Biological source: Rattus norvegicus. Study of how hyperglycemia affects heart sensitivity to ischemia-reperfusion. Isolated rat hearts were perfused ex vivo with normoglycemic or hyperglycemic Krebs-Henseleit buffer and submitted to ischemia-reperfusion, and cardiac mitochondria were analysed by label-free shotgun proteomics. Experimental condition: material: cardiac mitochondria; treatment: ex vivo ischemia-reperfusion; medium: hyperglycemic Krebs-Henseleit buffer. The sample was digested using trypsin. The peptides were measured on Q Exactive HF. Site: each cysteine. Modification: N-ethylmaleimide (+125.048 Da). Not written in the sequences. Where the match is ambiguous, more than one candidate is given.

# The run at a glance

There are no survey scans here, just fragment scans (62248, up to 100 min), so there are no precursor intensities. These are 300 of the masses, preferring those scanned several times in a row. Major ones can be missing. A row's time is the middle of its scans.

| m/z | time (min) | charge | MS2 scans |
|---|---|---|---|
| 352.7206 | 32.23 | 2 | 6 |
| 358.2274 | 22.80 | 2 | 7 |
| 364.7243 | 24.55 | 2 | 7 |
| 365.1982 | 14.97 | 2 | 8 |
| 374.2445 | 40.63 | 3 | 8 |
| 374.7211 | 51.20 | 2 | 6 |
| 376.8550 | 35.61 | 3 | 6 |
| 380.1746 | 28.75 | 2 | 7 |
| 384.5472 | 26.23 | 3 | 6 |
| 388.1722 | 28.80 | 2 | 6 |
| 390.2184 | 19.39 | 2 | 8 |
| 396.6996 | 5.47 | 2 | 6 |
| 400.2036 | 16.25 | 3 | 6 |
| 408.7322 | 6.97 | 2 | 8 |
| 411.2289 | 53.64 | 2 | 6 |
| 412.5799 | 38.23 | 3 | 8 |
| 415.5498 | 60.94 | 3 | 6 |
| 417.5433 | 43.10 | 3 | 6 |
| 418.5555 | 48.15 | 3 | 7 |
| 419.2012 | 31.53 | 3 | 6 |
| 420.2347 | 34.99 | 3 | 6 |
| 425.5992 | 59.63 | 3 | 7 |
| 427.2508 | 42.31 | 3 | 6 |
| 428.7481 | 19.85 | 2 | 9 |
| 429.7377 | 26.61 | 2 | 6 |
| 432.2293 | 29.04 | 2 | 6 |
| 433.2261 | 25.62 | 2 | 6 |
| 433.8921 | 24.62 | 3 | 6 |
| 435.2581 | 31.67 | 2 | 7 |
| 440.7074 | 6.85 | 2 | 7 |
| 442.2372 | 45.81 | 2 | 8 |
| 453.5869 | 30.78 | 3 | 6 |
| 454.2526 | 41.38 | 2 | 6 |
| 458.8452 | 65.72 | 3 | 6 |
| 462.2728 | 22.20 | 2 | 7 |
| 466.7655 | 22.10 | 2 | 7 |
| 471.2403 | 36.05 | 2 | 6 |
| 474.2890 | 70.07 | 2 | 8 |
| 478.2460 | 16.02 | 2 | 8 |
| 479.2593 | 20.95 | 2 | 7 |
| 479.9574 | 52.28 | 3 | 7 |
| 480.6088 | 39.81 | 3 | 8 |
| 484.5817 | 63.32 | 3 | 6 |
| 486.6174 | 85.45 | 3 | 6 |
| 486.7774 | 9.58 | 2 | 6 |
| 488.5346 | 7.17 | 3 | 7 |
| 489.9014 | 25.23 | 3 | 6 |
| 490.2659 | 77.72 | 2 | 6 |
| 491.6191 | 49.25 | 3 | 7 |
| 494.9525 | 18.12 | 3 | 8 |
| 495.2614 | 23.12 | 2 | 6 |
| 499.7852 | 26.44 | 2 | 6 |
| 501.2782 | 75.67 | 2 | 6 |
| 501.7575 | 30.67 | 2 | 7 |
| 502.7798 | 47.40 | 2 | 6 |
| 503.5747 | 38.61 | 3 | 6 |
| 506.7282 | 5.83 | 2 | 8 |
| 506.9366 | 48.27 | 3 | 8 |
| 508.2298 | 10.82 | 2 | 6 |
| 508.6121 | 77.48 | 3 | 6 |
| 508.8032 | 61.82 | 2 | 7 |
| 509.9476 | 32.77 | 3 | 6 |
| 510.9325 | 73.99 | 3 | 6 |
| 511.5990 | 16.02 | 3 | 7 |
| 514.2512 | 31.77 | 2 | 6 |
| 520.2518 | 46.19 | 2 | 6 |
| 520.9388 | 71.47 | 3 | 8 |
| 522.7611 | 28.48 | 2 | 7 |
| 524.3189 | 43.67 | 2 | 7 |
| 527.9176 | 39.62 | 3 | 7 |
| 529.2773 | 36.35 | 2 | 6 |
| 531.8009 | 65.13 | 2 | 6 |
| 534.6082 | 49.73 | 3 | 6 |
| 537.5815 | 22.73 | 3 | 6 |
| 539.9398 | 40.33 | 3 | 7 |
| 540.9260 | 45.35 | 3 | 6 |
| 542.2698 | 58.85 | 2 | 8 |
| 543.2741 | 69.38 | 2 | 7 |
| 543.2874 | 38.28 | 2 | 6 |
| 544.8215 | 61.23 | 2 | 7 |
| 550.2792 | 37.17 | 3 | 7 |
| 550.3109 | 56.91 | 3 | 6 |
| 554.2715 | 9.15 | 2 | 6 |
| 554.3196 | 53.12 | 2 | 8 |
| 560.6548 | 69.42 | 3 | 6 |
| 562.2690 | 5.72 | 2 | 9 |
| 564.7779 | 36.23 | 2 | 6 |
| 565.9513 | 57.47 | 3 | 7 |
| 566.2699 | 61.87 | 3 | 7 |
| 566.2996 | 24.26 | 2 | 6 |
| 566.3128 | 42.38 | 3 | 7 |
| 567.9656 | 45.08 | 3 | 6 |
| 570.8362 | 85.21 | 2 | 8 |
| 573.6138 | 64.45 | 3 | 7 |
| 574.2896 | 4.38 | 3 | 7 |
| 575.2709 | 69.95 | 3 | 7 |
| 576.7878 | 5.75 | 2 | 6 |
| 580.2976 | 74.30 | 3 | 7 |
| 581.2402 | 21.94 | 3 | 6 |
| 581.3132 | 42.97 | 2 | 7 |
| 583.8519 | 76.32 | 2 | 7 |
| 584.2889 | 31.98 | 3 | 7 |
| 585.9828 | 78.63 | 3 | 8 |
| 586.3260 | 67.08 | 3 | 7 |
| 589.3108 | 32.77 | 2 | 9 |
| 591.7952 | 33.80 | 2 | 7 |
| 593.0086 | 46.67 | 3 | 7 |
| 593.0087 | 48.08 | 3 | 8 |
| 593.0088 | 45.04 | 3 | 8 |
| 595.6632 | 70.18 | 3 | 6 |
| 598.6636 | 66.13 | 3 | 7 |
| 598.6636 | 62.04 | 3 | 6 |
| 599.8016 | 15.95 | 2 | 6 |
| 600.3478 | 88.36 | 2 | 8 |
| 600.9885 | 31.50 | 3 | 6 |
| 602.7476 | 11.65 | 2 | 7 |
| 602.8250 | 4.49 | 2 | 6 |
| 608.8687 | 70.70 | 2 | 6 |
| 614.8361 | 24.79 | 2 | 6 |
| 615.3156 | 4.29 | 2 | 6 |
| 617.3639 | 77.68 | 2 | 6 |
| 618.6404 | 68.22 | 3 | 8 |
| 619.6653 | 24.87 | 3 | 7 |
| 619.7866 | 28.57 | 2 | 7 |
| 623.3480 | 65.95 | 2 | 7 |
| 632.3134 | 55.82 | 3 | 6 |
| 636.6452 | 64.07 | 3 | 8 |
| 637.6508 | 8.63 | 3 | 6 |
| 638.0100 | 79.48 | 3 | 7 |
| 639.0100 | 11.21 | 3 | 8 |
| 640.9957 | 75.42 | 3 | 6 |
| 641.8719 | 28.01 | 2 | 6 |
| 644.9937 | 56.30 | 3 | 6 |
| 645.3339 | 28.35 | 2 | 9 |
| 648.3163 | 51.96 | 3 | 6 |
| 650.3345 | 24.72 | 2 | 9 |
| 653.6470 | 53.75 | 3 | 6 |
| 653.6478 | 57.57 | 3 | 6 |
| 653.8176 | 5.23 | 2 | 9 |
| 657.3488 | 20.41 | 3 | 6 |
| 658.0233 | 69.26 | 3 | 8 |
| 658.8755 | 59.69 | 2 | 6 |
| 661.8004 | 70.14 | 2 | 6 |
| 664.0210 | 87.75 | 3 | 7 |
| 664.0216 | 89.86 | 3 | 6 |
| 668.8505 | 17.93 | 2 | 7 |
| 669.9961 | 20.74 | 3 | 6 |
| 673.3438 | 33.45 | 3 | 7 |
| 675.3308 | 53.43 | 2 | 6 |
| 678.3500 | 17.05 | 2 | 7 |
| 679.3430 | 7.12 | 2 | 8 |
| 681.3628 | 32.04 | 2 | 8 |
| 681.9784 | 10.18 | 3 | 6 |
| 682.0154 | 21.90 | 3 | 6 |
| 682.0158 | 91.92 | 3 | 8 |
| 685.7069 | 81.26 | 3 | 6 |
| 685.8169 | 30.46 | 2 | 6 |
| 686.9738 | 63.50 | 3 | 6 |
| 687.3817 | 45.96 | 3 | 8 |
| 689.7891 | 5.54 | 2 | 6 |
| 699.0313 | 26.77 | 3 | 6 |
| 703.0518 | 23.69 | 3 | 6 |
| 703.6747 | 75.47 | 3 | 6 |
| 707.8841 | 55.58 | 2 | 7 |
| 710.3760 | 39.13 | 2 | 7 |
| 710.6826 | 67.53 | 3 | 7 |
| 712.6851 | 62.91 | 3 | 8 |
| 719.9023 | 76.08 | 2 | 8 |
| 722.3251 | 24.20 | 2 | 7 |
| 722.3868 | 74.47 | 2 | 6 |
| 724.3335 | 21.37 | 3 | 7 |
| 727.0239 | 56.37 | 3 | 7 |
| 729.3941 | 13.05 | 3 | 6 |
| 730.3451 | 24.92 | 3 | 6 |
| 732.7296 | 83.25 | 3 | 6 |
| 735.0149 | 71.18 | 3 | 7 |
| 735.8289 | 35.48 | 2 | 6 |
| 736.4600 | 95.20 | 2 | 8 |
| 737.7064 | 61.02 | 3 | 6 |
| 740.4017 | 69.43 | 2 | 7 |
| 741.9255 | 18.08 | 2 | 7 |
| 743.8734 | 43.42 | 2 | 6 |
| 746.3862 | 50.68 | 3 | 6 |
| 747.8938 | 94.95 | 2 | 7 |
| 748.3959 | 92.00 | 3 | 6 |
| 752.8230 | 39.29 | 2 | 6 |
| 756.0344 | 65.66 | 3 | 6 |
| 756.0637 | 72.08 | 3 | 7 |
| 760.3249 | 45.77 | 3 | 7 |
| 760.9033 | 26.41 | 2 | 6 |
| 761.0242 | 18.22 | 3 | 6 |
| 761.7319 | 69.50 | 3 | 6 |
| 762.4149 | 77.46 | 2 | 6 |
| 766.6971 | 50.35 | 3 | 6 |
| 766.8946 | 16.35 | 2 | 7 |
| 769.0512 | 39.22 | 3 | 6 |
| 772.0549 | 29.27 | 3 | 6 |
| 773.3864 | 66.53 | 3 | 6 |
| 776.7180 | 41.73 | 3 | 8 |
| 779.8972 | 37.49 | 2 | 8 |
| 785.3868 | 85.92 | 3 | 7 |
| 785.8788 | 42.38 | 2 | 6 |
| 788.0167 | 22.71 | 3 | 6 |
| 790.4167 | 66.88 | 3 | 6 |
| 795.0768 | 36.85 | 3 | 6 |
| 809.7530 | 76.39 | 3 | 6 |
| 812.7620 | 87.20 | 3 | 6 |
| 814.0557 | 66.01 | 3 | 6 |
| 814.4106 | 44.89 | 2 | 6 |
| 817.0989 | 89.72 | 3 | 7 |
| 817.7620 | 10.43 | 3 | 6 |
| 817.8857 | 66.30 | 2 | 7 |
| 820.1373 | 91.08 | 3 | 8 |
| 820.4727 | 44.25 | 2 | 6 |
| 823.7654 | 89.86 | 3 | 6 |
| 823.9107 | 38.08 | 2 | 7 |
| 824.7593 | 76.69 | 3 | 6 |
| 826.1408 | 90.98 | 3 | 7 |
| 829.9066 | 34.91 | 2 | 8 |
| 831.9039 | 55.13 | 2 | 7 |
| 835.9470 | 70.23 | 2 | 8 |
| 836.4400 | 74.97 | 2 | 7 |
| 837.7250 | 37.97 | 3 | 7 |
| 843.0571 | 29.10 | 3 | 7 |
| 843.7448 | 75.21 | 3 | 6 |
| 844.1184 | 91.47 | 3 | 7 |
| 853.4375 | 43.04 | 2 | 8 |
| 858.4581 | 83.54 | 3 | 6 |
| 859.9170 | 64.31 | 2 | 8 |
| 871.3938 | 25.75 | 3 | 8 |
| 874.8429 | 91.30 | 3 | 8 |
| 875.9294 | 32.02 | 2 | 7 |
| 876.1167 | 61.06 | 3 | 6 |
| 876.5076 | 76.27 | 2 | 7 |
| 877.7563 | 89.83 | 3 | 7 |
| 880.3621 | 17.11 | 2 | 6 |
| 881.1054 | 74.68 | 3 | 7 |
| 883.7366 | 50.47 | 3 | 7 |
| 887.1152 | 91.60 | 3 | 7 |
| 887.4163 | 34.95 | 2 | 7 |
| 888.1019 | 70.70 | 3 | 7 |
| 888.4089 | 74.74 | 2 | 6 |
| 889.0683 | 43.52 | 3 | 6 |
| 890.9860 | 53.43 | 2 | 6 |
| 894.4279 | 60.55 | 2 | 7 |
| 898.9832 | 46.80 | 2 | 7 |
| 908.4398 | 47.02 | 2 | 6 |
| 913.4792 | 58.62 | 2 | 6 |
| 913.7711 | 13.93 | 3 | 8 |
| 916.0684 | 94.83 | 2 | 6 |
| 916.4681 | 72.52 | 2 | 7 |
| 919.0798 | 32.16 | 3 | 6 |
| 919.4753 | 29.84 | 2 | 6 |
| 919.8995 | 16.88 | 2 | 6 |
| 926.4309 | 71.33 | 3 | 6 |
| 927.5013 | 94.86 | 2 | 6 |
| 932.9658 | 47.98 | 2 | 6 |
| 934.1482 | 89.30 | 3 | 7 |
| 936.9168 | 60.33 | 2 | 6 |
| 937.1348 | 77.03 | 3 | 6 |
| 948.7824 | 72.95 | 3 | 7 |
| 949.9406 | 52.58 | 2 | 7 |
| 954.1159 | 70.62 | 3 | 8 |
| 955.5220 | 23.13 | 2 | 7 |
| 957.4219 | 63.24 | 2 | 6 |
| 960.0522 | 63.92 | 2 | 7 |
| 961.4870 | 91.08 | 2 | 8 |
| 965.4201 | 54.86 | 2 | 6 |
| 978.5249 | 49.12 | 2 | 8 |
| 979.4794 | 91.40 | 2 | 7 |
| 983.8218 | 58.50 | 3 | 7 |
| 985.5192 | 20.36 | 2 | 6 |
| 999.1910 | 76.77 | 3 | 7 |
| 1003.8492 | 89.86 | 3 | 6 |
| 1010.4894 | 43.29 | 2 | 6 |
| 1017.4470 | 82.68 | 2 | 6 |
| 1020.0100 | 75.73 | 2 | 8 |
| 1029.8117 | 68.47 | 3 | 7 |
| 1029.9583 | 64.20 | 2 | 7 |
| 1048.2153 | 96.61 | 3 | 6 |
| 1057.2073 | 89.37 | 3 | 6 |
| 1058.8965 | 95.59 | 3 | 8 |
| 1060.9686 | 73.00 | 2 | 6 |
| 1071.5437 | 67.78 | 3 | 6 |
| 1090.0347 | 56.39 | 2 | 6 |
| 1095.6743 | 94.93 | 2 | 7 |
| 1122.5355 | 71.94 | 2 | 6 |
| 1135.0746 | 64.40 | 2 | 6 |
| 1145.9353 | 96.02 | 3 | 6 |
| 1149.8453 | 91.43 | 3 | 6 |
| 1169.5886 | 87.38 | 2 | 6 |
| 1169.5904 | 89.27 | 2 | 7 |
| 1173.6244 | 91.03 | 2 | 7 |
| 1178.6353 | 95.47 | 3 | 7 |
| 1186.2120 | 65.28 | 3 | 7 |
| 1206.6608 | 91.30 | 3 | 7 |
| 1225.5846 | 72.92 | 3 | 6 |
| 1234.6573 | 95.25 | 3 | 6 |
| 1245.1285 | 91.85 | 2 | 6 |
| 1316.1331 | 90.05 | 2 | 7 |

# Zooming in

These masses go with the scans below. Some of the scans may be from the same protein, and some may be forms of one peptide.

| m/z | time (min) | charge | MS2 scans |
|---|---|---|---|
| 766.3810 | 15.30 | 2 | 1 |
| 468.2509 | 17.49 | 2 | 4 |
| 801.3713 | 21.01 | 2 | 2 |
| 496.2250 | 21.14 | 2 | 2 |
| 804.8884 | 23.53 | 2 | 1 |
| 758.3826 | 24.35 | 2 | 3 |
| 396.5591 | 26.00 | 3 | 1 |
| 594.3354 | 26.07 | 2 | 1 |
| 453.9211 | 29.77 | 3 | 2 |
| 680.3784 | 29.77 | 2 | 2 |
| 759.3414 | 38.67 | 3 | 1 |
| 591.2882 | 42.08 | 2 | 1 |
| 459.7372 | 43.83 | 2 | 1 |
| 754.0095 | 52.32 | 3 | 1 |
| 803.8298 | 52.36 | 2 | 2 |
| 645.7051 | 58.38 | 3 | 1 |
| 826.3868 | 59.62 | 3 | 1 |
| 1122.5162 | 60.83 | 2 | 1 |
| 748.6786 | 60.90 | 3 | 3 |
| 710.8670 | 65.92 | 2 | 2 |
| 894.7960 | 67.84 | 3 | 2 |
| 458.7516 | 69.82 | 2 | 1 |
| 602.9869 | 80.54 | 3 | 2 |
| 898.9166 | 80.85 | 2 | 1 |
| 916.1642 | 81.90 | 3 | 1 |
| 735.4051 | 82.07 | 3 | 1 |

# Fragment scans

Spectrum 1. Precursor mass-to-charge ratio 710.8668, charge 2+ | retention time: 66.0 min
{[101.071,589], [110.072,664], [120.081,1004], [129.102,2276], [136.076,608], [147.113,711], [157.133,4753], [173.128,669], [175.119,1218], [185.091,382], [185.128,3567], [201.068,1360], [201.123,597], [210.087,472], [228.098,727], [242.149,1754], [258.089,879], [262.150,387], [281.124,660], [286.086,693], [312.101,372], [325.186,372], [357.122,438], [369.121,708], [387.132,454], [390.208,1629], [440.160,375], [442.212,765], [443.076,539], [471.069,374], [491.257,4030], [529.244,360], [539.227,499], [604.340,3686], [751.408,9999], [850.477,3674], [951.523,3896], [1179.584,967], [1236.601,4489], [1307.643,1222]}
Peak assignments:
175.119: y1 +R
262.150: y2 +S
390.208: y4 +GA
491.257: y5 +T
604.340: y6 +I
751.408: y7 +F
850.477: y8 +V
951.523: y9 +T
1179.584: y10 +C
1236.601: y11 +G
1307.643: y12 +A
185.128: b2 +LA
242.149: b3 +G
157.133: a2
173.128: internal TV-CO
201.123: internal TV
258.089: internal GC-CO
286.086: internal GC
357.122: internal AGC
369.121: internal GCT-H2O
387.132: internal GCT
120.081: imm F
Leading candidate: LAGCTVFITGASR
ID confidence: high
From: Hydroxysteroid dehydrogenase-like protein 2 (Hsdl2, Q4V8F9)

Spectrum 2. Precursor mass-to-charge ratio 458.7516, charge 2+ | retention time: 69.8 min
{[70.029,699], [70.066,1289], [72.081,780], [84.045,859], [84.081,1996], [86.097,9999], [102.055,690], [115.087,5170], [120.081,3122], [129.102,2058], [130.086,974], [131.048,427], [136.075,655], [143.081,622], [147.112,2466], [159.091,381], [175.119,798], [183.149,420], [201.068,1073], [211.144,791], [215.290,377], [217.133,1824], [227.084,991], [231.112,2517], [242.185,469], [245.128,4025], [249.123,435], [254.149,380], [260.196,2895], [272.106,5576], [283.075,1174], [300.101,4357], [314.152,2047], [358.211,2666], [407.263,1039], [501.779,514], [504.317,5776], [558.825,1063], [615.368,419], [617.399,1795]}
Peak assignments:
147.112: y1 +K
260.196: y2 +L
407.263: y3 +F
504.317: y4 +P
617.399: y5 +I
300.101: b2 +AC
129.102: y1-H2O
130.086: y1-NH3
242.185: y2-H2O
272.106: a2
183.149: internal IP-CO
211.144: internal IP
217.133: internal PF-CO
245.128: internal PF
358.211: internal IPF
70.066: imm P
84.081: imm K-NH3
86.097: imm L/I
120.081: imm F
Leading candidate: ACIPFLK
ID confidence: high
From: Hydroxysteroid dehydrogenase-like protein 2 (Hsdl2, Q4V8F9)

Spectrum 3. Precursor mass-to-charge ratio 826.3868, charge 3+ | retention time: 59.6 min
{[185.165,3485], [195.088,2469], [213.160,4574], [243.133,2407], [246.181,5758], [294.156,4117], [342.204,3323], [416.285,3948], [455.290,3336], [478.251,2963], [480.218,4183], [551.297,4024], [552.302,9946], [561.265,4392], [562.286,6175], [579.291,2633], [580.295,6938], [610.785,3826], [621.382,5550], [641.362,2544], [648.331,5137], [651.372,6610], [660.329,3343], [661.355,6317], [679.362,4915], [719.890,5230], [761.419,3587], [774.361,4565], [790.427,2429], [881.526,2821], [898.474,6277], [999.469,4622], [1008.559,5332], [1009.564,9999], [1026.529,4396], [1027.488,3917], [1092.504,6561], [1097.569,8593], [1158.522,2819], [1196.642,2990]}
Peak assignments:
246.181: y2 +VK
1027.488: y9
1158.522: y10 +M
999.469: y18 2+
1092.504: y20 2+ +GE
774.361: y21 3+ +H
294.156: b3 +VGH
480.218: b5 +GE
610.785: b12 2+
660.329: b13 2+ +V
Leading candidate: VGHGEPSDRADVVMSMATEDFVK
ID confidence: fairly high
From: Hydroxysteroid dehydrogenase-like protein 2 (Hsdl2, Q4V8F9)
Probable co-eluting peptide: LVLEVAQHLGESTVR, 2+, precursor 825.96. Ions: b2 213.160, b4 455.290, y6 648.331, y7 761.419, y8 898.474, y9 1026.529, y10 1097.569, y11 1196.642

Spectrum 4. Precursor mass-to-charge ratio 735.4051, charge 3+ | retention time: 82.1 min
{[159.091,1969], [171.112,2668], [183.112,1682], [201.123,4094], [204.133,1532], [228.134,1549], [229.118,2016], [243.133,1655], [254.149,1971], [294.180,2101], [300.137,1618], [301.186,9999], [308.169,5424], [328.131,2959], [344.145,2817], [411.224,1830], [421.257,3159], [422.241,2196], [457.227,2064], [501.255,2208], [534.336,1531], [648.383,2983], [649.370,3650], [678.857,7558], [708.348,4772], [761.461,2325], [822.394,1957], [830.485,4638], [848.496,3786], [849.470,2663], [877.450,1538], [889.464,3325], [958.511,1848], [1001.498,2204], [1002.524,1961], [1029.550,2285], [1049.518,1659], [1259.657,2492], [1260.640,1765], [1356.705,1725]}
Peak assignments:
294.180: y2 +FK
708.348: y5 +PMW
822.394: y6 +N
1049.518: y8 +NL
1259.657: y10 +PL
1356.705: y11 +P
678.857: y11 2+
171.112: b2 +VA
308.169: b3 +H
421.257: b4 +I
534.336: b5 +L
648.383: b6 +N
761.461: b7 +L
848.496: b8 +S
1029.550: b18 2+
830.485: b8-H2O
183.112: internal LS-H2O
201.123: internal LS
228.134: internal LN
422.241: internal PPLN
159.091: imm W
Leading candidate: VAHILNLSPPLNLNPMWFK
ID confidence: high
From: Hydroxysteroid dehydrogenase-like protein 2 (Hsdl2, Q4V8F9)

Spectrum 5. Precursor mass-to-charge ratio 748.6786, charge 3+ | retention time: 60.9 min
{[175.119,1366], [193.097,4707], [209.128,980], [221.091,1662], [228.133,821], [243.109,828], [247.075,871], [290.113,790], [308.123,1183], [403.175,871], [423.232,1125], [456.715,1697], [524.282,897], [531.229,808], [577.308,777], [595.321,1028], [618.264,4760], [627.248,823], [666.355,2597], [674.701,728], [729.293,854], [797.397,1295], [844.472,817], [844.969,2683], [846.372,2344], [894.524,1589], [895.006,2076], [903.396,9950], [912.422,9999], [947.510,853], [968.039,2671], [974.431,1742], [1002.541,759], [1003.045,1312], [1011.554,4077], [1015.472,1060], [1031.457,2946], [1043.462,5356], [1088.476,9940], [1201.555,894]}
Peak assignments:
175.119: y1 +R
403.175: y2 +C
531.229: y3 +Q
618.264: y4 +S
846.372: y6 +VE
903.396: y7 +G
974.431: y8 +A
1031.457: y9 +G
1088.476: y10 +G
1201.555: y11 +L
423.232: b4
524.282: b5 +T
595.321: b6 +A
666.355: b7 +A
797.397: b8 +M
912.422: b9 +D
456.715: b9 2+
1043.462: b10 +M
729.293: y5-H2O
577.308: b6-H2O
1015.472: a10
228.133: internal LGG
243.109: internal GGAG
247.075: internal MD
Leading candidate: TAIHTAAMDMLGGAGVESQCR
ID confidence: high
From: Hydroxysteroid dehydrogenase-like protein 2 (Hsdl2, Q4V8F9)

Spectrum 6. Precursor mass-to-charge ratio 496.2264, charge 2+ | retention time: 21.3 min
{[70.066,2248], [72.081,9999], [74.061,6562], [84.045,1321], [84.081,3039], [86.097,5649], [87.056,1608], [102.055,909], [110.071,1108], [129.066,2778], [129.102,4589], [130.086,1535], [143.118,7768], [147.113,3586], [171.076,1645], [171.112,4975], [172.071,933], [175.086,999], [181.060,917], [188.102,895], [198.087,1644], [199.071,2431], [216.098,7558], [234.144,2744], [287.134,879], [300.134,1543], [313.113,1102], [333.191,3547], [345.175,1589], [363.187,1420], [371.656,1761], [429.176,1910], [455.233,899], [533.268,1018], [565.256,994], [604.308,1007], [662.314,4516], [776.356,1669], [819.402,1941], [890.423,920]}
Peak assignments:
147.113: y1 +K
662.314: y6
776.356: y7 +N
216.098: b2 +QS
129.102: y1-H2O
130.086: y1-NH3
198.087: b2-H2O
199.071: b2-NH3
313.113: b3-NH3
188.102: a2
70.066: imm P
84.045: imm E-H2O
84.081: imm K-NH3
87.056: imm N
102.055: imm E
Leading candidate: QSNMSEPAK
ID confidence: low
From: Apolipoprotein D (Apod, P23593), if the peptide is right

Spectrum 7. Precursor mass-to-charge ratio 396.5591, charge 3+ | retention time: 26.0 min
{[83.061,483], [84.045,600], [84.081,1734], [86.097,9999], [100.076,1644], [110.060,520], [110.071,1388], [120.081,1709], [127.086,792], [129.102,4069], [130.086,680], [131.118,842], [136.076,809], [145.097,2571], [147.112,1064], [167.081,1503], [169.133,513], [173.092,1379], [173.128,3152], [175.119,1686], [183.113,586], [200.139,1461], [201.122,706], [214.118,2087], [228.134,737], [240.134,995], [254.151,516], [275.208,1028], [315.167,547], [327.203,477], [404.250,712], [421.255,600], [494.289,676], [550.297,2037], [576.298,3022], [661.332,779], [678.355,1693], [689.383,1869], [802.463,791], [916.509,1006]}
Peak assignments:
147.112: y1 +K
275.208: y2 +K
404.250: y3 +E
576.298: y5 +GD
689.383: y6 +L
802.463: y7 +L
916.509: y8 +N
173.092: b2 +AT
129.102: y1-H2O
130.086: y1-NH3
550.297: y10-NH3 2+
254.151: b3-H2O
145.097: a2
173.128: internal TV-CO
183.113: internal TV-H2O
200.139: internal NL-CO
201.122: internal TV
214.118: internal VN
228.134: internal NL
315.167: internal TVN
327.203: internal VNL
84.045: imm E-H2O
84.081: imm K-NH3
86.097: imm L/I
Leading candidate: ATVNLLGDEKK
ID confidence: high
From: Receptor expression-enhancing protein 5 (Reep5, B2RZ37)

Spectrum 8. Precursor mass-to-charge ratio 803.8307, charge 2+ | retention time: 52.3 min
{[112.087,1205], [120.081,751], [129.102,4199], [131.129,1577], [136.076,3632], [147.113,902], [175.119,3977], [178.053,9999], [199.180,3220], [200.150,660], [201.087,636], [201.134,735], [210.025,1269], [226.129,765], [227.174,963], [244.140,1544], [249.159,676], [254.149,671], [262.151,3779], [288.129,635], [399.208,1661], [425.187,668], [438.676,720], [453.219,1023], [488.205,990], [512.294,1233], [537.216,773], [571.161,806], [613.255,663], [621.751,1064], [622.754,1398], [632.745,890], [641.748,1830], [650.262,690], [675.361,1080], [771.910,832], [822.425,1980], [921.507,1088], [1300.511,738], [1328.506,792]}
Peak assignments: nothing assigned
Leading candidate: none found

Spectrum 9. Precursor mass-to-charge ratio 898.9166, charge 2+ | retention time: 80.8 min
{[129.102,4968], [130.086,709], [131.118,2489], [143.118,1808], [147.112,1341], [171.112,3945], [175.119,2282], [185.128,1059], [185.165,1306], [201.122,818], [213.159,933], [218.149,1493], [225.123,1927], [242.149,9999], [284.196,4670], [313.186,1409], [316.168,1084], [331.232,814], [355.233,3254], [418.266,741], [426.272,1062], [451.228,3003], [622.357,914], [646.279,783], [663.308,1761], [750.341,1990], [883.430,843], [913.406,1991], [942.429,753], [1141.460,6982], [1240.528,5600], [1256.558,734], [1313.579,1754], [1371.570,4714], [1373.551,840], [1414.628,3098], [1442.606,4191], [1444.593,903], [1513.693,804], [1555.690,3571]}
Peak assignments:
175.119: y1 +R
451.228: y3 +FE
663.308: y5 +PD
750.341: y6 +S
913.406: y7 +Y
1141.460: y8 +C
1240.528: y9 +V
1371.570: y10 +M
1442.606: y11 +A
1555.690: y12 +L
242.149: b2 +LQ
355.233: b3 +L
426.272: b4 +A
646.279: y5-NH3
225.123: b2-NH3
185.128: internal LA
313.186: internal QLA
316.168: internal LAM
Leading candidate: LQLAMVCYSPDFER
ID confidence: fairly high
From: Glutathione S-transferase Mu 2 (Gstm2, P08010)

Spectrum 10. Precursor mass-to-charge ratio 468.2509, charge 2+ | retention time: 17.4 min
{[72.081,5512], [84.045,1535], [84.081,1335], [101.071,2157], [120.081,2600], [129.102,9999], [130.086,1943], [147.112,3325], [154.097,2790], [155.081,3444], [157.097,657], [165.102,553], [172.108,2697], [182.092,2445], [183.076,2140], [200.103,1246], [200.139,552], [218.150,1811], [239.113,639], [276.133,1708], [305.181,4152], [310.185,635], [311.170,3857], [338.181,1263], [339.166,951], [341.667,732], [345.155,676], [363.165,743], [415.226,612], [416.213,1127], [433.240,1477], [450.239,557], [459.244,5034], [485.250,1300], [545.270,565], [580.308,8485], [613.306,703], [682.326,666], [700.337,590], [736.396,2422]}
Peak assignments:
147.112: y1 +K
218.150: y2 +A
305.181: y3 +S
433.240: y4 +Q
580.308: y5 +F
736.396: y7 +GV
200.103: b2 +QA
129.102: y1-H2O
130.086: y1-NH3
200.139: y2-H2O
415.226: y4-H2O
416.213: y4-NH3
182.092: b2-H2O
183.076: b2-NH3
239.113: b3-H2O
338.181: b4-H2O
339.166: b4-NH3
485.250: b5-H2O
613.306: b6-H2O
700.337: b7-H2O
101.071: a1
172.108: a2
459.244: prec-H2O 2+
157.097: internal GV
276.133: internal FQ
345.155: internal FQS-H2O
363.165: internal FQS
72.081: imm V
84.045: imm Q-NH3
84.081: imm K-NH3
120.081: imm F
Leading candidate: QAGVFQSAK
ID confidence: high
From: Cytochrome c oxidase subunit 6C-2 (Cox6c2, P11951)

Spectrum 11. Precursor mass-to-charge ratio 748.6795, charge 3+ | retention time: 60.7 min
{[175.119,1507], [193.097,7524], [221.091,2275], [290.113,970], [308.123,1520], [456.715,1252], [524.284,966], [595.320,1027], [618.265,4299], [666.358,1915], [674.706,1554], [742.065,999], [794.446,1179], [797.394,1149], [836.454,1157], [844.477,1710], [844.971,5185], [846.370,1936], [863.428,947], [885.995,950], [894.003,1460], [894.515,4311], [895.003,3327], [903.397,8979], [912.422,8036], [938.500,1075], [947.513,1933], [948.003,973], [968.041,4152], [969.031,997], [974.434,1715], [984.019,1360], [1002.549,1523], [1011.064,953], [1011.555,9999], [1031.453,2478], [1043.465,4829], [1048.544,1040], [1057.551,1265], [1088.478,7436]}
Same precursor as scan 5 and at about the same time. The peaks in common include scan 5's b10, y1, y4, y6, y7, y8, y9 and y10.
Peak assignments:
175.119: y1 +R
618.265: y4 +SQC
846.370: y6 +VE
903.397: y7 +G
974.434: y8 +A
1031.453: y9 +G
1088.478: y10 +G
524.284: b5
595.320: b6 +A
666.358: b7 +A
797.394: b8 +M
912.422: b9 +D
456.715: b9 2+
1043.465: b10 +M
Leading candidate: TAIHTAAMDMLGGAGVESQCR
ID confidence: high
From: Hydroxysteroid dehydrogenase-like protein 2 (Hsdl2, Q4V8F9)

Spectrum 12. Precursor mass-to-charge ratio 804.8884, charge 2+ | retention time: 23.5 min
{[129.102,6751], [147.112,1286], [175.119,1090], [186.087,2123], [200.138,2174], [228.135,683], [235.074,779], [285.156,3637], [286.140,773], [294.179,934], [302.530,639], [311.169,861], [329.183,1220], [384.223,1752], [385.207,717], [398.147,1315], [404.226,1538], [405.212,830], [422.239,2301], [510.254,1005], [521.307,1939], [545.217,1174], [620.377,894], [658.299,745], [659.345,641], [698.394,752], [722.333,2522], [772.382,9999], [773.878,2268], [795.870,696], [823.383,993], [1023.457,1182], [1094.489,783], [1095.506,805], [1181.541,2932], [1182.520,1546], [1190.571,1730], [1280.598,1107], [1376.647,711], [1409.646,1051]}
Peak assignments:
147.112: y1 +K
510.254: y4 +SFE
722.333: y6 +PD
823.383: y7 +T
1023.457: y9 +AE
1094.489: y10 +A
1181.541: y11 +S
1280.598: y12 +V
1409.646: y13 +E
200.138: b2 +AK
329.183: b3 +E
129.102: y1-H2O
405.212: y3-H2O
311.169: b3-H2O
658.299: b13-H2O 2+
795.870: prec-H2O 2+
Leading candidate: AKEVSAAETPDSFEK
ID confidence: fairly high
From: RGD1563224 protein (Tmem65, A1L1L9)

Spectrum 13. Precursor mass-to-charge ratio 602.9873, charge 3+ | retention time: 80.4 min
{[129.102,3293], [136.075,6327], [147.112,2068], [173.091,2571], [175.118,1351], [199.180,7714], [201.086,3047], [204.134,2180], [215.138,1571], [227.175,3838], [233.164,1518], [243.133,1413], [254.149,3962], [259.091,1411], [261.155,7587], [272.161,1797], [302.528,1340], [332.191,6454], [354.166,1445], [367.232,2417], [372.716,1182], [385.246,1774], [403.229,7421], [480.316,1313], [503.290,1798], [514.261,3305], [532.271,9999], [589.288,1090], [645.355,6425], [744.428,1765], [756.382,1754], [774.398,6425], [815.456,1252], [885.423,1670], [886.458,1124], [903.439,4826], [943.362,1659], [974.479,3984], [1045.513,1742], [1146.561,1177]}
Peak assignments:
147.112: y1 +K
204.134: y2 +G
261.155: y3 +G
332.191: y4 +A
403.229: y5 +A
532.271: y6 +E
645.355: y7 +I
774.398: y8 +E
903.439: y9 +E
974.479: y10 +A
1045.513: y11 +A
1146.561: y12 +T
227.175: b2 +LL
385.246: b4 +GT
129.102: y1-H2O
514.261: y6-H2O
756.382: y8-H2O
885.423: y9-H2O
367.232: b4-H2O
480.316: b5-H2O
744.428: b7-H2O
815.456: b8-H2O
199.180: a2
173.091: internal TA
201.086: internal AE
215.138: internal TI
243.133: internal EI
254.149: internal LGT-H2O
259.091: internal EE
272.161: internal LGT
136.075: imm Y
Leading candidate: LLGTIYTAAEEIEAAGGK
ID confidence: high
From: Hydroxysteroid dehydrogenase-like protein 2 (Hsdl2, Q4V8F9)

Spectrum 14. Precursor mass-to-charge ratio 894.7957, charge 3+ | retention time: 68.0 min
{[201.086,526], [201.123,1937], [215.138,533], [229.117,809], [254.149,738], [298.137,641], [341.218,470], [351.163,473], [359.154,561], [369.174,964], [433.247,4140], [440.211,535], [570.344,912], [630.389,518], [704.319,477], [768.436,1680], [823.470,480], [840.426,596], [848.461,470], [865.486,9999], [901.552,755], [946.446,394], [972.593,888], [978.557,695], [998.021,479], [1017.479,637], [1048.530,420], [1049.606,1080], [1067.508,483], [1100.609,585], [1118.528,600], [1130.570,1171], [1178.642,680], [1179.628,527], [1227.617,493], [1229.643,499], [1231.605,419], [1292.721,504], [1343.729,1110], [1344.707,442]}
Peak assignments:
570.344: y5
768.436: y7 +PT
865.486: y8 +P
433.247: y8 2+
978.557: y9 +L
1049.606: y10 +A
1178.642: y11 +E
848.461: y15 2+
998.021: y18 2+ +PDS
1048.530: y19 2+ +T
1227.617: y23 2+
229.117: b2 +EV
298.137: b3-H2O
369.174: b4-H2O
440.211: b5-H2O
201.123: a2
201.086: internal AE
359.154: internal SAAE
704.319: internal PDSFEK
Leading candidate: EVSAAETPDSFEKLEALPPTPGQLR
ID confidence: fairly high
From: RGD1563224 protein (Tmem65, A1L1L9)

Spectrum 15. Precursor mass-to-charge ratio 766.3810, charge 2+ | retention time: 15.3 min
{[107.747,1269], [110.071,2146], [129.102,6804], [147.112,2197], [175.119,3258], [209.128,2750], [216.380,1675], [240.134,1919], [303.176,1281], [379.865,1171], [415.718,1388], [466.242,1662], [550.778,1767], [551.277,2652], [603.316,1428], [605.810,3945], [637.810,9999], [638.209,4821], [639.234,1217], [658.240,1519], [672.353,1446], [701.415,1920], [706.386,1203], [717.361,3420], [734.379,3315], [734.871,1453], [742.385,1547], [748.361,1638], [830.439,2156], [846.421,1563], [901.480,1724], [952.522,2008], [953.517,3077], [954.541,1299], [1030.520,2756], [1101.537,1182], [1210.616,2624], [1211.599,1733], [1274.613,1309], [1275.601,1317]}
Peak assignments:
175.119: y1 +R
303.176: y3 +GA
603.316: y6 +TAQ
717.361: y7 +N
830.439: y8 +L
901.480: y9 +A
1030.520: y10 +E
1274.613: y12 +PM[+15.9949]
637.810: y12 2+
1101.537: b10
1210.616: y12-CH4SO
605.810: y12-CH4SO 2+
240.134: b2-H2O
734.379: prec-CH4SO 2+
Leading candidate: KEPM[+15.9949]EALNTAQGAR
ID confidence: high
From: RGD1563224 protein (Tmem65, A1L1L9)

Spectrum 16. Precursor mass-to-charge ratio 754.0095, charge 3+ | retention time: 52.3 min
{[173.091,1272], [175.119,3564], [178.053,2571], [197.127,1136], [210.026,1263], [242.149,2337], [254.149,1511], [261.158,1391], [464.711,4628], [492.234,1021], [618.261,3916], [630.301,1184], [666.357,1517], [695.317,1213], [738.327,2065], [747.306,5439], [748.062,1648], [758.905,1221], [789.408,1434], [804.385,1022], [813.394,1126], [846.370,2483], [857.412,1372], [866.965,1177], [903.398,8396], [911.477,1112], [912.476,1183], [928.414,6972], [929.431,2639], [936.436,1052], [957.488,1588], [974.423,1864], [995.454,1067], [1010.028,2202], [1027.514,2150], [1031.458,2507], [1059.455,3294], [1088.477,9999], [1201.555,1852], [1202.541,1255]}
Relative to scan 11, this peptide measures about 15.99 Da heavier. The peaks in common include scan 11's b7, y1, y4, y6, y7, y8, y9 and y10. Moved by the same mass, divided by the ion's charge: scan 11's b8 to 813.394, b9 to 928.414, b9 2+ to 464.711, b10 to 1059.455.
Peak assignments:
175.119: y1 +R
618.261: y4 +SQC
747.306: y5 +E
846.370: y6 +V
903.398: y7 +G
974.423: y8 +A
1031.458: y9 +G
1088.477: y10 +G
1201.555: y11 +L
173.091: b2 +TA
666.357: b7
813.394: b8 +M[+15.9949]
928.414: b9 +D
464.711: b9 2+
1059.455: b10 +M
929.431: b19 2+
995.454: b10-CH4SO
Leading candidate: TAIHTAAM[+15.9949]DMLGGAGVESQCR
ID confidence: high
From: Hydroxysteroid dehydrogenase-like protein 2 (Hsdl2, Q4V8F9)

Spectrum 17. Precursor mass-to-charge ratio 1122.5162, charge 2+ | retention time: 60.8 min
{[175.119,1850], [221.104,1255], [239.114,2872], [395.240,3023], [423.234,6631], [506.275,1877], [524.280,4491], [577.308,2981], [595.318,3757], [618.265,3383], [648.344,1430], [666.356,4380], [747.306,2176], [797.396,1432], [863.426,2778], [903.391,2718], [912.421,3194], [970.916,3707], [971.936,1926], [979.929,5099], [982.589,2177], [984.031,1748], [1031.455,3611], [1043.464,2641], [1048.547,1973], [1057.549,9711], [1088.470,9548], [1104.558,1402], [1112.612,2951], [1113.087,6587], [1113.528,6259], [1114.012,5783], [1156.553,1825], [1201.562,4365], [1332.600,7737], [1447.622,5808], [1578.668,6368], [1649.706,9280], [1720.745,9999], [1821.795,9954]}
The same neutral mass as scan 11, in a different charge state and at about the same time. Recurring here: that scan's b8, b9, b10, y1, y4, y7, y9 and y10.
Peak assignments:
175.119: y1 +R
618.265: y4 +SQC
747.306: y5 +E
903.391: y7 +GV
1031.455: y9 +GA
1088.470: y10 +G
1201.562: y11 +L
1332.600: y12 +M
1447.622: y13 +D
1578.668: y14 +M
1649.706: y15 +A
1720.745: y16 +A
1821.795: y17 +T
979.929: y18 2+ +H
423.234: b4
524.280: b5 +T
595.318: b6 +A
666.356: b7 +A
797.396: b8 +M
912.421: b9 +D
1043.464: b10 +M
1156.553: b11 +L
970.916: y18-H2O 2+
506.275: b5-H2O
577.308: b6-H2O
648.344: b7-H2O
395.240: a4
221.104: internal HT-H2O
239.114: internal HT
Leading candidate: TAIHTAAMDMLGGAGVESQCR
ID confidence: high
From: Hydroxysteroid dehydrogenase-like protein 2 (Hsdl2, Q4V8F9)

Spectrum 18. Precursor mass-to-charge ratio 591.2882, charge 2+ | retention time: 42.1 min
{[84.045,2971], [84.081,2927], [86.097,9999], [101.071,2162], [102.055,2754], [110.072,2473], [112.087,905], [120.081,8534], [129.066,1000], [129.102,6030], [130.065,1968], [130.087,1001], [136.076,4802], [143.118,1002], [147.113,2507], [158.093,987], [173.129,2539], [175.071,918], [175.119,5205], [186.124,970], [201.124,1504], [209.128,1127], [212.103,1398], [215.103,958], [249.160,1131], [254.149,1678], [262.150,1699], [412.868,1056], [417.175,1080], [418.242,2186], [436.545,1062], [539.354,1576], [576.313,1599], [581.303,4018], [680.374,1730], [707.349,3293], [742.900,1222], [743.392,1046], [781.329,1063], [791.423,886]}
Peak assignments:
175.119: y1 +R
576.313: y5
707.349: y6 +M
215.103: b2 +VD
158.093: y1-NH3
86.097: imm L/I
112.087: imm R-NH3
Leading candidate: VDLM[+15.9949]MSVNTR
ID confidence: fairly high
From: Hydroxysteroid dehydrogenase-like protein 2 (Hsdl2, Q4V8F9)

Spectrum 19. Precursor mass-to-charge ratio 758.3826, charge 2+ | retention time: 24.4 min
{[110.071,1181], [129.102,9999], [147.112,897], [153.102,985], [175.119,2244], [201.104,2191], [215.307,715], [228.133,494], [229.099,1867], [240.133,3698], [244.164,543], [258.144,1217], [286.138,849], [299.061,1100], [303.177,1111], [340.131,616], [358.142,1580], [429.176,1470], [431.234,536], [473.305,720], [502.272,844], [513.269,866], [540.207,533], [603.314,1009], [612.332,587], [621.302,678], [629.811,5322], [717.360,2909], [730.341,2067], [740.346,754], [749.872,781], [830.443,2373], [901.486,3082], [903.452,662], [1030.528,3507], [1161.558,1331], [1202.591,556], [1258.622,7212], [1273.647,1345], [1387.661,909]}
Relative to scan 15, this peptide measures about 16.00 Da lighter. Shared peaks include scan 15's y1, y3, y6, y7, y8, y9 and y10. Shifted by that mass, divided by the ion's charge: that scan's y12 to 1258.622, y12 2+ to 629.811.
Peak assignments:
175.119: y1 +R
303.177: y3 +GA
431.234: y4 +Q
502.272: y5 +A
603.314: y6 +T
717.360: y7 +N
830.443: y8 +L
901.486: y9 +A
1030.528: y10 +E
1161.558: y11 +M
1258.622: y12 +P
629.811: y12 2+
1387.661: y13 +E
258.144: b2 +KE
621.302: y12-NH3 2+
240.133: b2-H2O
749.872: prec-NH3 2+
201.104: internal PM-CO
228.133: internal LN
229.099: internal PM
340.131: internal EPM-H2O
358.142: internal EPM
429.176: internal PMEA
Leading candidate: KEPMEALNTAQGAR
ID confidence: high
From: RGD1563224 protein (Tmem65, A1L1L9)

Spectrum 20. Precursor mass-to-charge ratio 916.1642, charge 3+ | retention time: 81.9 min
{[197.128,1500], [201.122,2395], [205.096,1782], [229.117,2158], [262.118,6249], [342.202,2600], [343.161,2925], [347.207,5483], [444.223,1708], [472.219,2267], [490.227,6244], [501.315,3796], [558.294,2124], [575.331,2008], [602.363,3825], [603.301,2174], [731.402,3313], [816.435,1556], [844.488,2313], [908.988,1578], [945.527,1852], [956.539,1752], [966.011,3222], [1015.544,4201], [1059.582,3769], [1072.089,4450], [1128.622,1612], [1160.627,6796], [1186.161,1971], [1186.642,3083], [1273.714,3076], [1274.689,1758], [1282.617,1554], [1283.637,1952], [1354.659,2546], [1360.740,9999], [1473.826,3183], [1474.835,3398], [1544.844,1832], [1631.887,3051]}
Peak assignments:
501.315: y4
602.363: y5 +T
731.402: y6 +E
844.488: y7 +L
945.527: y8 +T
1059.582: y9 +N
1160.627: y10 +T
1273.714: y11 +L
1360.740: y12 +S
1473.826: y13 +I
1544.844: y14 +A
1631.887: y15 +S
908.988: y17 2+ +NA
966.011: y18 2+ +N
1015.544: y19 2+ +V
1072.089: y20 2+ +L
1128.622: y21 2+ +I
205.096: b2 +FG
262.118: b3 +G
490.227: b5 +ID
472.219: b5-H2O
201.122: internal IS
229.117: internal ID
342.202: internal IDI
343.161: internal GGID
1474.835: y13 13C
Leading candidate: FGGIDILVNNASAISLTNTLETPTKR selected as M+1
ID confidence: high
From: Hydroxysteroid dehydrogenase-like protein 2 (Hsdl2, Q4V8F9)

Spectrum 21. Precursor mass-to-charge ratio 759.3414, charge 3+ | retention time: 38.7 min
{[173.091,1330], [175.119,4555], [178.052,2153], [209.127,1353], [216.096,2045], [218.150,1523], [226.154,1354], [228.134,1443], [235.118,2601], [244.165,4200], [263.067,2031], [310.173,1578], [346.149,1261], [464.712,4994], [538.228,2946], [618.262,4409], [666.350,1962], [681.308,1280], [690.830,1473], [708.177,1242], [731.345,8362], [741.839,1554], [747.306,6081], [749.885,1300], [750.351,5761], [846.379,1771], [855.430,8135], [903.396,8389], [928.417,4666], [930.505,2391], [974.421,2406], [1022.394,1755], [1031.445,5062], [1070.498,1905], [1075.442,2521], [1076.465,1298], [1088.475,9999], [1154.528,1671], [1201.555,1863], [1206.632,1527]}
Compared with scan 16, the neutral mass is about 16.00 Da heavier. Shared peaks include that scan's y1, y4, y5, y6, y7, y9, y10 and y11. Moved by the same mass: scan 16's b10 to 1075.442.
Peak assignments:
175.119: y1 +R
618.262: y4 +SQC
747.306: y5 +E
846.379: y6 +V
903.396: y7 +G
1031.445: y9 +GA
1088.475: y10 +G
1201.555: y11 +L
173.091: b2 +TA
666.350: b7
928.417: b9 +M[+15.9949]D
464.712: b9 2+
1075.442: b10 +M[+15.9949]
538.228: b10 2+
216.096: internal SQ
228.134: internal LGG
263.067: internal M[+15.9949]D
Leading candidate: TAIHTAAM[+15.9949]DM[+15.9949]LGGAGVESQCR
ID confidence: high
From: Hydroxysteroid dehydrogenase-like protein 2 (Hsdl2, Q4V8F9)

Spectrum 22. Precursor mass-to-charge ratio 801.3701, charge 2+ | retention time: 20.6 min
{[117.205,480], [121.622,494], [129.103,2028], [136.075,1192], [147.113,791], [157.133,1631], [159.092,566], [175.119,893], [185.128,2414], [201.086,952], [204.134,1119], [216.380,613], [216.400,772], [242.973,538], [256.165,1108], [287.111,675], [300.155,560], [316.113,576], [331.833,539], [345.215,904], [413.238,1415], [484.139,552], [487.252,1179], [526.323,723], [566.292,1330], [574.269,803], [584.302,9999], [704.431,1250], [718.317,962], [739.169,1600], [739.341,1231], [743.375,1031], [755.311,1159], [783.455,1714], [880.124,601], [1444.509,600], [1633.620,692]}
Peak assignments:
147.113: y1 +K
204.134: y2 +G
487.252: y5 +PGE
584.302: y6 +P
185.128: b2 +AL
256.165: b3 +A
129.103: y1-H2O
566.292: y6-H2O
157.133: a2
201.086: internal AE
316.113: internal AED
Leading candidate: ALAEDSDSAGTPPGEGK
ID confidence: fairly high
From: Heat shock protein beta-3 (Hspb3, G3V7G6)

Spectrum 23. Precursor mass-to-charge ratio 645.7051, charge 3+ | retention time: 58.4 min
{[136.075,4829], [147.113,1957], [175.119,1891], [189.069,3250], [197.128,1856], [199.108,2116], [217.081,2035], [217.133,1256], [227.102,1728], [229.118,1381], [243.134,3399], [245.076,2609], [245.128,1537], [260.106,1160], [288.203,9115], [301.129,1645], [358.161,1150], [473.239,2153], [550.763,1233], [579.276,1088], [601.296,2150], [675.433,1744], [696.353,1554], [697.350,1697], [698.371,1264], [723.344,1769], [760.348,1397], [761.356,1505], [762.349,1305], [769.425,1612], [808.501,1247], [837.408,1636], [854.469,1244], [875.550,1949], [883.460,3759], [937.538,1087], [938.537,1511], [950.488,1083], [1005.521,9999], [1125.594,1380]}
Peak assignments:
147.113: y1 +K
675.433: y5
875.550: y7 +SI
854.469: y15 2+
136.075: imm Y
Leading candidate: KVDIIADAAYSIFKRPK
ID confidence: fairly high
From: Hydroxysteroid dehydrogenase-like protein 2 (Hsdl2, Q4V8F9)

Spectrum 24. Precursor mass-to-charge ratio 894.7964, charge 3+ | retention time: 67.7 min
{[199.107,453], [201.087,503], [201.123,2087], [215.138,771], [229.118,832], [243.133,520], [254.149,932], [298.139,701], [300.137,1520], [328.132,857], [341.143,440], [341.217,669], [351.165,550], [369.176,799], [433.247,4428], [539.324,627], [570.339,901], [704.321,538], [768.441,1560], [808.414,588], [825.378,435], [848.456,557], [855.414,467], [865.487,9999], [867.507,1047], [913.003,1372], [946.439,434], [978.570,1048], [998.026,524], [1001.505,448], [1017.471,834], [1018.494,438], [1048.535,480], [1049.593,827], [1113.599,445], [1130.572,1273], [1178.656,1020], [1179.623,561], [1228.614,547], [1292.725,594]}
The same precursor as scan 14 and at about the same time. The peaks in common include scan 14's y7, y8, y8 2+, y9, y10, y11, y18 2+ and y19 2+.
Peak assignments:
570.339: y5
768.441: y7 +PT
865.487: y8 +P
433.247: y8 2+
978.570: y9 +L
1049.593: y10 +A
1178.656: y11 +E
998.026: y18 2+
1048.535: y19 2+ +T
229.118: b2 +EV
848.456: y8-NH3
298.139: b3-H2O
369.176: b4-H2O
201.123: a2
199.107: internal TP
201.087: internal AE
215.138: internal LE-CO
243.133: internal LE
704.321: internal PDSFEK
Leading candidate: EVSAAETPDSFEKLEALPPTPGQLR
ID confidence: fairly high
From: RGD1563224 protein (Tmem65, A1L1L9)

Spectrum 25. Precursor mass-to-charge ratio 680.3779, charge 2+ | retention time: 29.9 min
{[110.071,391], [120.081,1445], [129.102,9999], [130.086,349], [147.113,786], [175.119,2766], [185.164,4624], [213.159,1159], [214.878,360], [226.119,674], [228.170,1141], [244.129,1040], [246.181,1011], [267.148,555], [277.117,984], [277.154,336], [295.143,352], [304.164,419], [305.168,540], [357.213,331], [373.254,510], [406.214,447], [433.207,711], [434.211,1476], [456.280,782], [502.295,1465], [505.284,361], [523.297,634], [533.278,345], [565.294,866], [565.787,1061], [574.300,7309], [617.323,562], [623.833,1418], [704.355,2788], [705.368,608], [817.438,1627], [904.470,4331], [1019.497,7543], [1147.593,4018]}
Peak assignments:
175.119: y1 +R
373.254: y3 +VV
502.295: y4 +E
617.323: y5 +D
704.355: y6 +S
817.438: y7 +L
904.470: y8 +S
1019.497: y9 +D
1147.593: y10 +K
574.300: y10 2+
623.833: y11 2+ +V
213.159: b2 +IV
456.280: b4 +KD
565.294: y10-H2O 2+
565.787: y10-NH3 2+
185.164: a2
228.170: internal VK
244.129: internal KD
Leading candidate: IVKDSLSDEVVR
ID confidence: high
From: Hydroxysteroid dehydrogenase-like protein 2 (Hsdl2, Q4V8F9)

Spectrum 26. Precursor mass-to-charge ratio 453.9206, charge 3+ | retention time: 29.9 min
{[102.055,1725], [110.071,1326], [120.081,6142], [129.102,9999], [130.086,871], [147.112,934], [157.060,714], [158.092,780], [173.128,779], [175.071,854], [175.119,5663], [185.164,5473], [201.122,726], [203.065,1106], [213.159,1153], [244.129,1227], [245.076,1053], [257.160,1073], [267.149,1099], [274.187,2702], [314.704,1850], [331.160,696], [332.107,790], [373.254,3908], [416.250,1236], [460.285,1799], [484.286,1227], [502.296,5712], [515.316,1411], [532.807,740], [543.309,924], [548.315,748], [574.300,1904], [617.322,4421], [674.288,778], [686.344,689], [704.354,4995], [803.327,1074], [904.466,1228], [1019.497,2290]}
Same neutral mass as scan 25, at another charge and at about the same time. Recurring here: that scan's y1, y3, y4, y5, y6, y8, y9 and y10 2+.
Peak assignments:
175.119: y1 +R
274.187: y2 +V
373.254: y3 +V
502.296: y4 +E
617.322: y5 +D
704.354: y6 +S
904.466: y8 +SL
1019.497: y9 +D
574.300: y10 2+ +K
213.159: b2 +IV
543.309: b5 +KDS
158.092: y1-NH3
257.160: y2-NH3
484.286: y4-H2O
686.344: y6-H2O
185.164: a2
515.316: a5
173.128: internal SL-CO
175.071: internal DS-CO
201.122: internal SL
203.065: internal DS
244.129: internal KD
245.076: internal DE
331.160: internal KDS
332.107: internal SDE
102.055: imm E
Leading candidate: IVKDSLSDEVVR
ID confidence: high
From: Hydroxysteroid dehydrogenase-like protein 2 (Hsdl2, Q4V8F9)

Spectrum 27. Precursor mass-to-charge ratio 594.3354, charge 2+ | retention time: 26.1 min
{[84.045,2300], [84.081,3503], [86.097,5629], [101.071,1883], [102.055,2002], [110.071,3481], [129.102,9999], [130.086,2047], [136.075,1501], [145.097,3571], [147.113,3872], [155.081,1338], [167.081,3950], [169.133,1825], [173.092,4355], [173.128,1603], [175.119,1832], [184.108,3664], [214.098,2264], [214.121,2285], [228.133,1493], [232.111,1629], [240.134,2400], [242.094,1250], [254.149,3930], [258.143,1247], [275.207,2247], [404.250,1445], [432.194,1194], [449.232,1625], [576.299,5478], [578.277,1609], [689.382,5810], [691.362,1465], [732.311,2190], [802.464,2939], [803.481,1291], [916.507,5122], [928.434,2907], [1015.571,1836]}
Same neutral mass as scan 7, in a different charge state and at about the same time. The peaks in common include scan 7's b2, y1, y2, y3, y5, y6, y7 and y8.
Peak assignments:
147.113: y1 +K
275.207: y2 +K
404.250: y3 +E
576.299: y5 +GD
689.382: y6 +L
802.464: y7 +L
916.507: y8 +N
1015.571: y9 +V
173.092: b2 +AT
129.102: y1-H2O
130.086: y1-NH3
155.081: b2-H2O
254.149: b3-H2O
145.097: a2
228.133: internal NL
240.134: internal EK-H2O
258.143: internal EK
84.045: imm E-H2O
84.081: imm K-NH3
86.097: imm L/I
102.055: imm E
Leading candidate: ATVNLLGDEKK
ID confidence: high
From: Receptor expression-enhancing protein 5 (Reep5, B2RZ37)

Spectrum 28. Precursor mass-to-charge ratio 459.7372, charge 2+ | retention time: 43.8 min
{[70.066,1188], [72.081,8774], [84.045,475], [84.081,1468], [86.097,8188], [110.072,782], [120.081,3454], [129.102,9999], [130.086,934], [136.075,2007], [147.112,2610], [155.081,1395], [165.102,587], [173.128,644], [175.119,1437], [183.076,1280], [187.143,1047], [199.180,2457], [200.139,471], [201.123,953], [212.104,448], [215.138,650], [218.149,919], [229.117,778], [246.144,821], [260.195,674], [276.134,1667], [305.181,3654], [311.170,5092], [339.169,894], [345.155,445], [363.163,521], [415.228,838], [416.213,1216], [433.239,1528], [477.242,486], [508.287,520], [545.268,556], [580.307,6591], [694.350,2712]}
Relative to scan 10, this peptide measures about 17.03 Da lighter. Shared peaks include scan 10's y1, y2, y3, y4 and y5. Shifted by that mass: that scan's b2 to 183.076.
Peak assignments:
147.112: y1 +K
218.149: y2 +A
305.181: y3 +S
433.239: y4 +Q
580.307: y5 +F
183.076: b2 +[-17.0265]-QA
339.169: b4 +GV
129.102: y1-H2O
130.086: y1-NH3
200.139: y2-H2O
201.123: y2-NH3
415.228: y4-H2O
416.213: y4-NH3
84.045: a1
155.081: a2
212.104: a3
311.170: a4
276.134: internal FQ
345.155: internal FQS-H2O
363.163: internal FQS
72.081: imm V
84.081: imm K-NH3
120.081: imm F
Leading candidate: [-17.0265]-QAGVFQSAK
ID confidence: high
From: Cytochrome c oxidase subunit 6C-2 (Cox6c2, P11951)

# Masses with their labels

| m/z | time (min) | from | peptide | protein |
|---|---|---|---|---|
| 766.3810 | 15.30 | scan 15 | KEPM[+15.9949]EALNTAQGAR | Tmem65 |
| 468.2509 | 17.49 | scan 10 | QAGVFQSAK | Cox6c2 |
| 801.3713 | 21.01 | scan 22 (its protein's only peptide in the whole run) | ALAEDSDSAGTPPGEGK | Hspb3 (rests on one peptide) |
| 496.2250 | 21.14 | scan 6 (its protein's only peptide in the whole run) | QSNMSEPAK (uncertain) | Apod, if the peptide is right (rests on one peptide) |
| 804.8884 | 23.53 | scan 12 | AKEVSAAETPDSFEK | Tmem65 |
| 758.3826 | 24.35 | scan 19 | KEPMEALNTAQGAR | Tmem65 |
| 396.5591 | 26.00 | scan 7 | ATVNLLGDEKK | Reep5 |
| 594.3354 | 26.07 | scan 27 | ATVNLLGDEKK | Reep5 |
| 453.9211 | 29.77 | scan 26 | IVKDSLSDEVVR | Hsdl2 |
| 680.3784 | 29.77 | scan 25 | IVKDSLSDEVVR | Hsdl2 |
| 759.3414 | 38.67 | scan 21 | TAIHTAAM[+15.9949]DM[+15.9949]LGGAGVESQCR | Hsdl2 |
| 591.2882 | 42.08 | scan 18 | VDLM[+15.9949]MSVNTR | Hsdl2 |
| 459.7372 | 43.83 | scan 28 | [-17.0265]-QAGVFQSAK | Cox6c2 |
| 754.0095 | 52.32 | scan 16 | TAIHTAAM[+15.9949]DMLGGAGVESQCR | Hsdl2 |
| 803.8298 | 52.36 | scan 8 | unlabelled | - |
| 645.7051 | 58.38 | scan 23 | KVDIIADAAYSIFKRPK | Hsdl2 |
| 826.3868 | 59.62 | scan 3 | VGHGEPSDRADVVMSMATEDFVK | Hsdl2 |
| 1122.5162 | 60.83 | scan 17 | TAIHTAAMDMLGGAGVESQCR | Hsdl2 |
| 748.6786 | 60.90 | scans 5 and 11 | TAIHTAAMDMLGGAGVESQCR | Hsdl2 |
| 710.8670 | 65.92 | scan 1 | LAGCTVFITGASR | Hsdl2 |
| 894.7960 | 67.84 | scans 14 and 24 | EVSAAETPDSFEKLEALPPTPGQLR | Tmem65 |
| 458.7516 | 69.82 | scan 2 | ACIPFLK | Hsdl2 |
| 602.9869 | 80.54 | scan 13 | LLGTIYTAAEEIEAAGGK | Hsdl2 |
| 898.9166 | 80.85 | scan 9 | LQLAMVCYSPDFER | Gstm2 |
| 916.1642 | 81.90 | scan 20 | FGGIDILVNNASAISLTNTLETPTKR selected as M+1 | Hsdl2 |
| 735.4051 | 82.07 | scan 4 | VAHILNLSPPLNLNPMWFK | Hsdl2 |

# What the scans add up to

- Scans 1, 2, 3, 4, 5, 11, 13, 16, 17, 18, 20, 21, 23, 25 and 26: 10 peptides of Hydroxysteroid dehydrogenase-like protein 2 (Hsdl2, Q4V8F9). These scans cover residues 8-20, 50-67, 92-127, 135-141, 145-163, 199-236, 422-433 and 462-484 of its 524 residues.
- Scans 12, 14, 15, 19 and 24: 3 peptides of RGD1563224 protein (Tmem65, A1L1L9). These scans cover residues 54-67 and 110-136 of its 261 residues.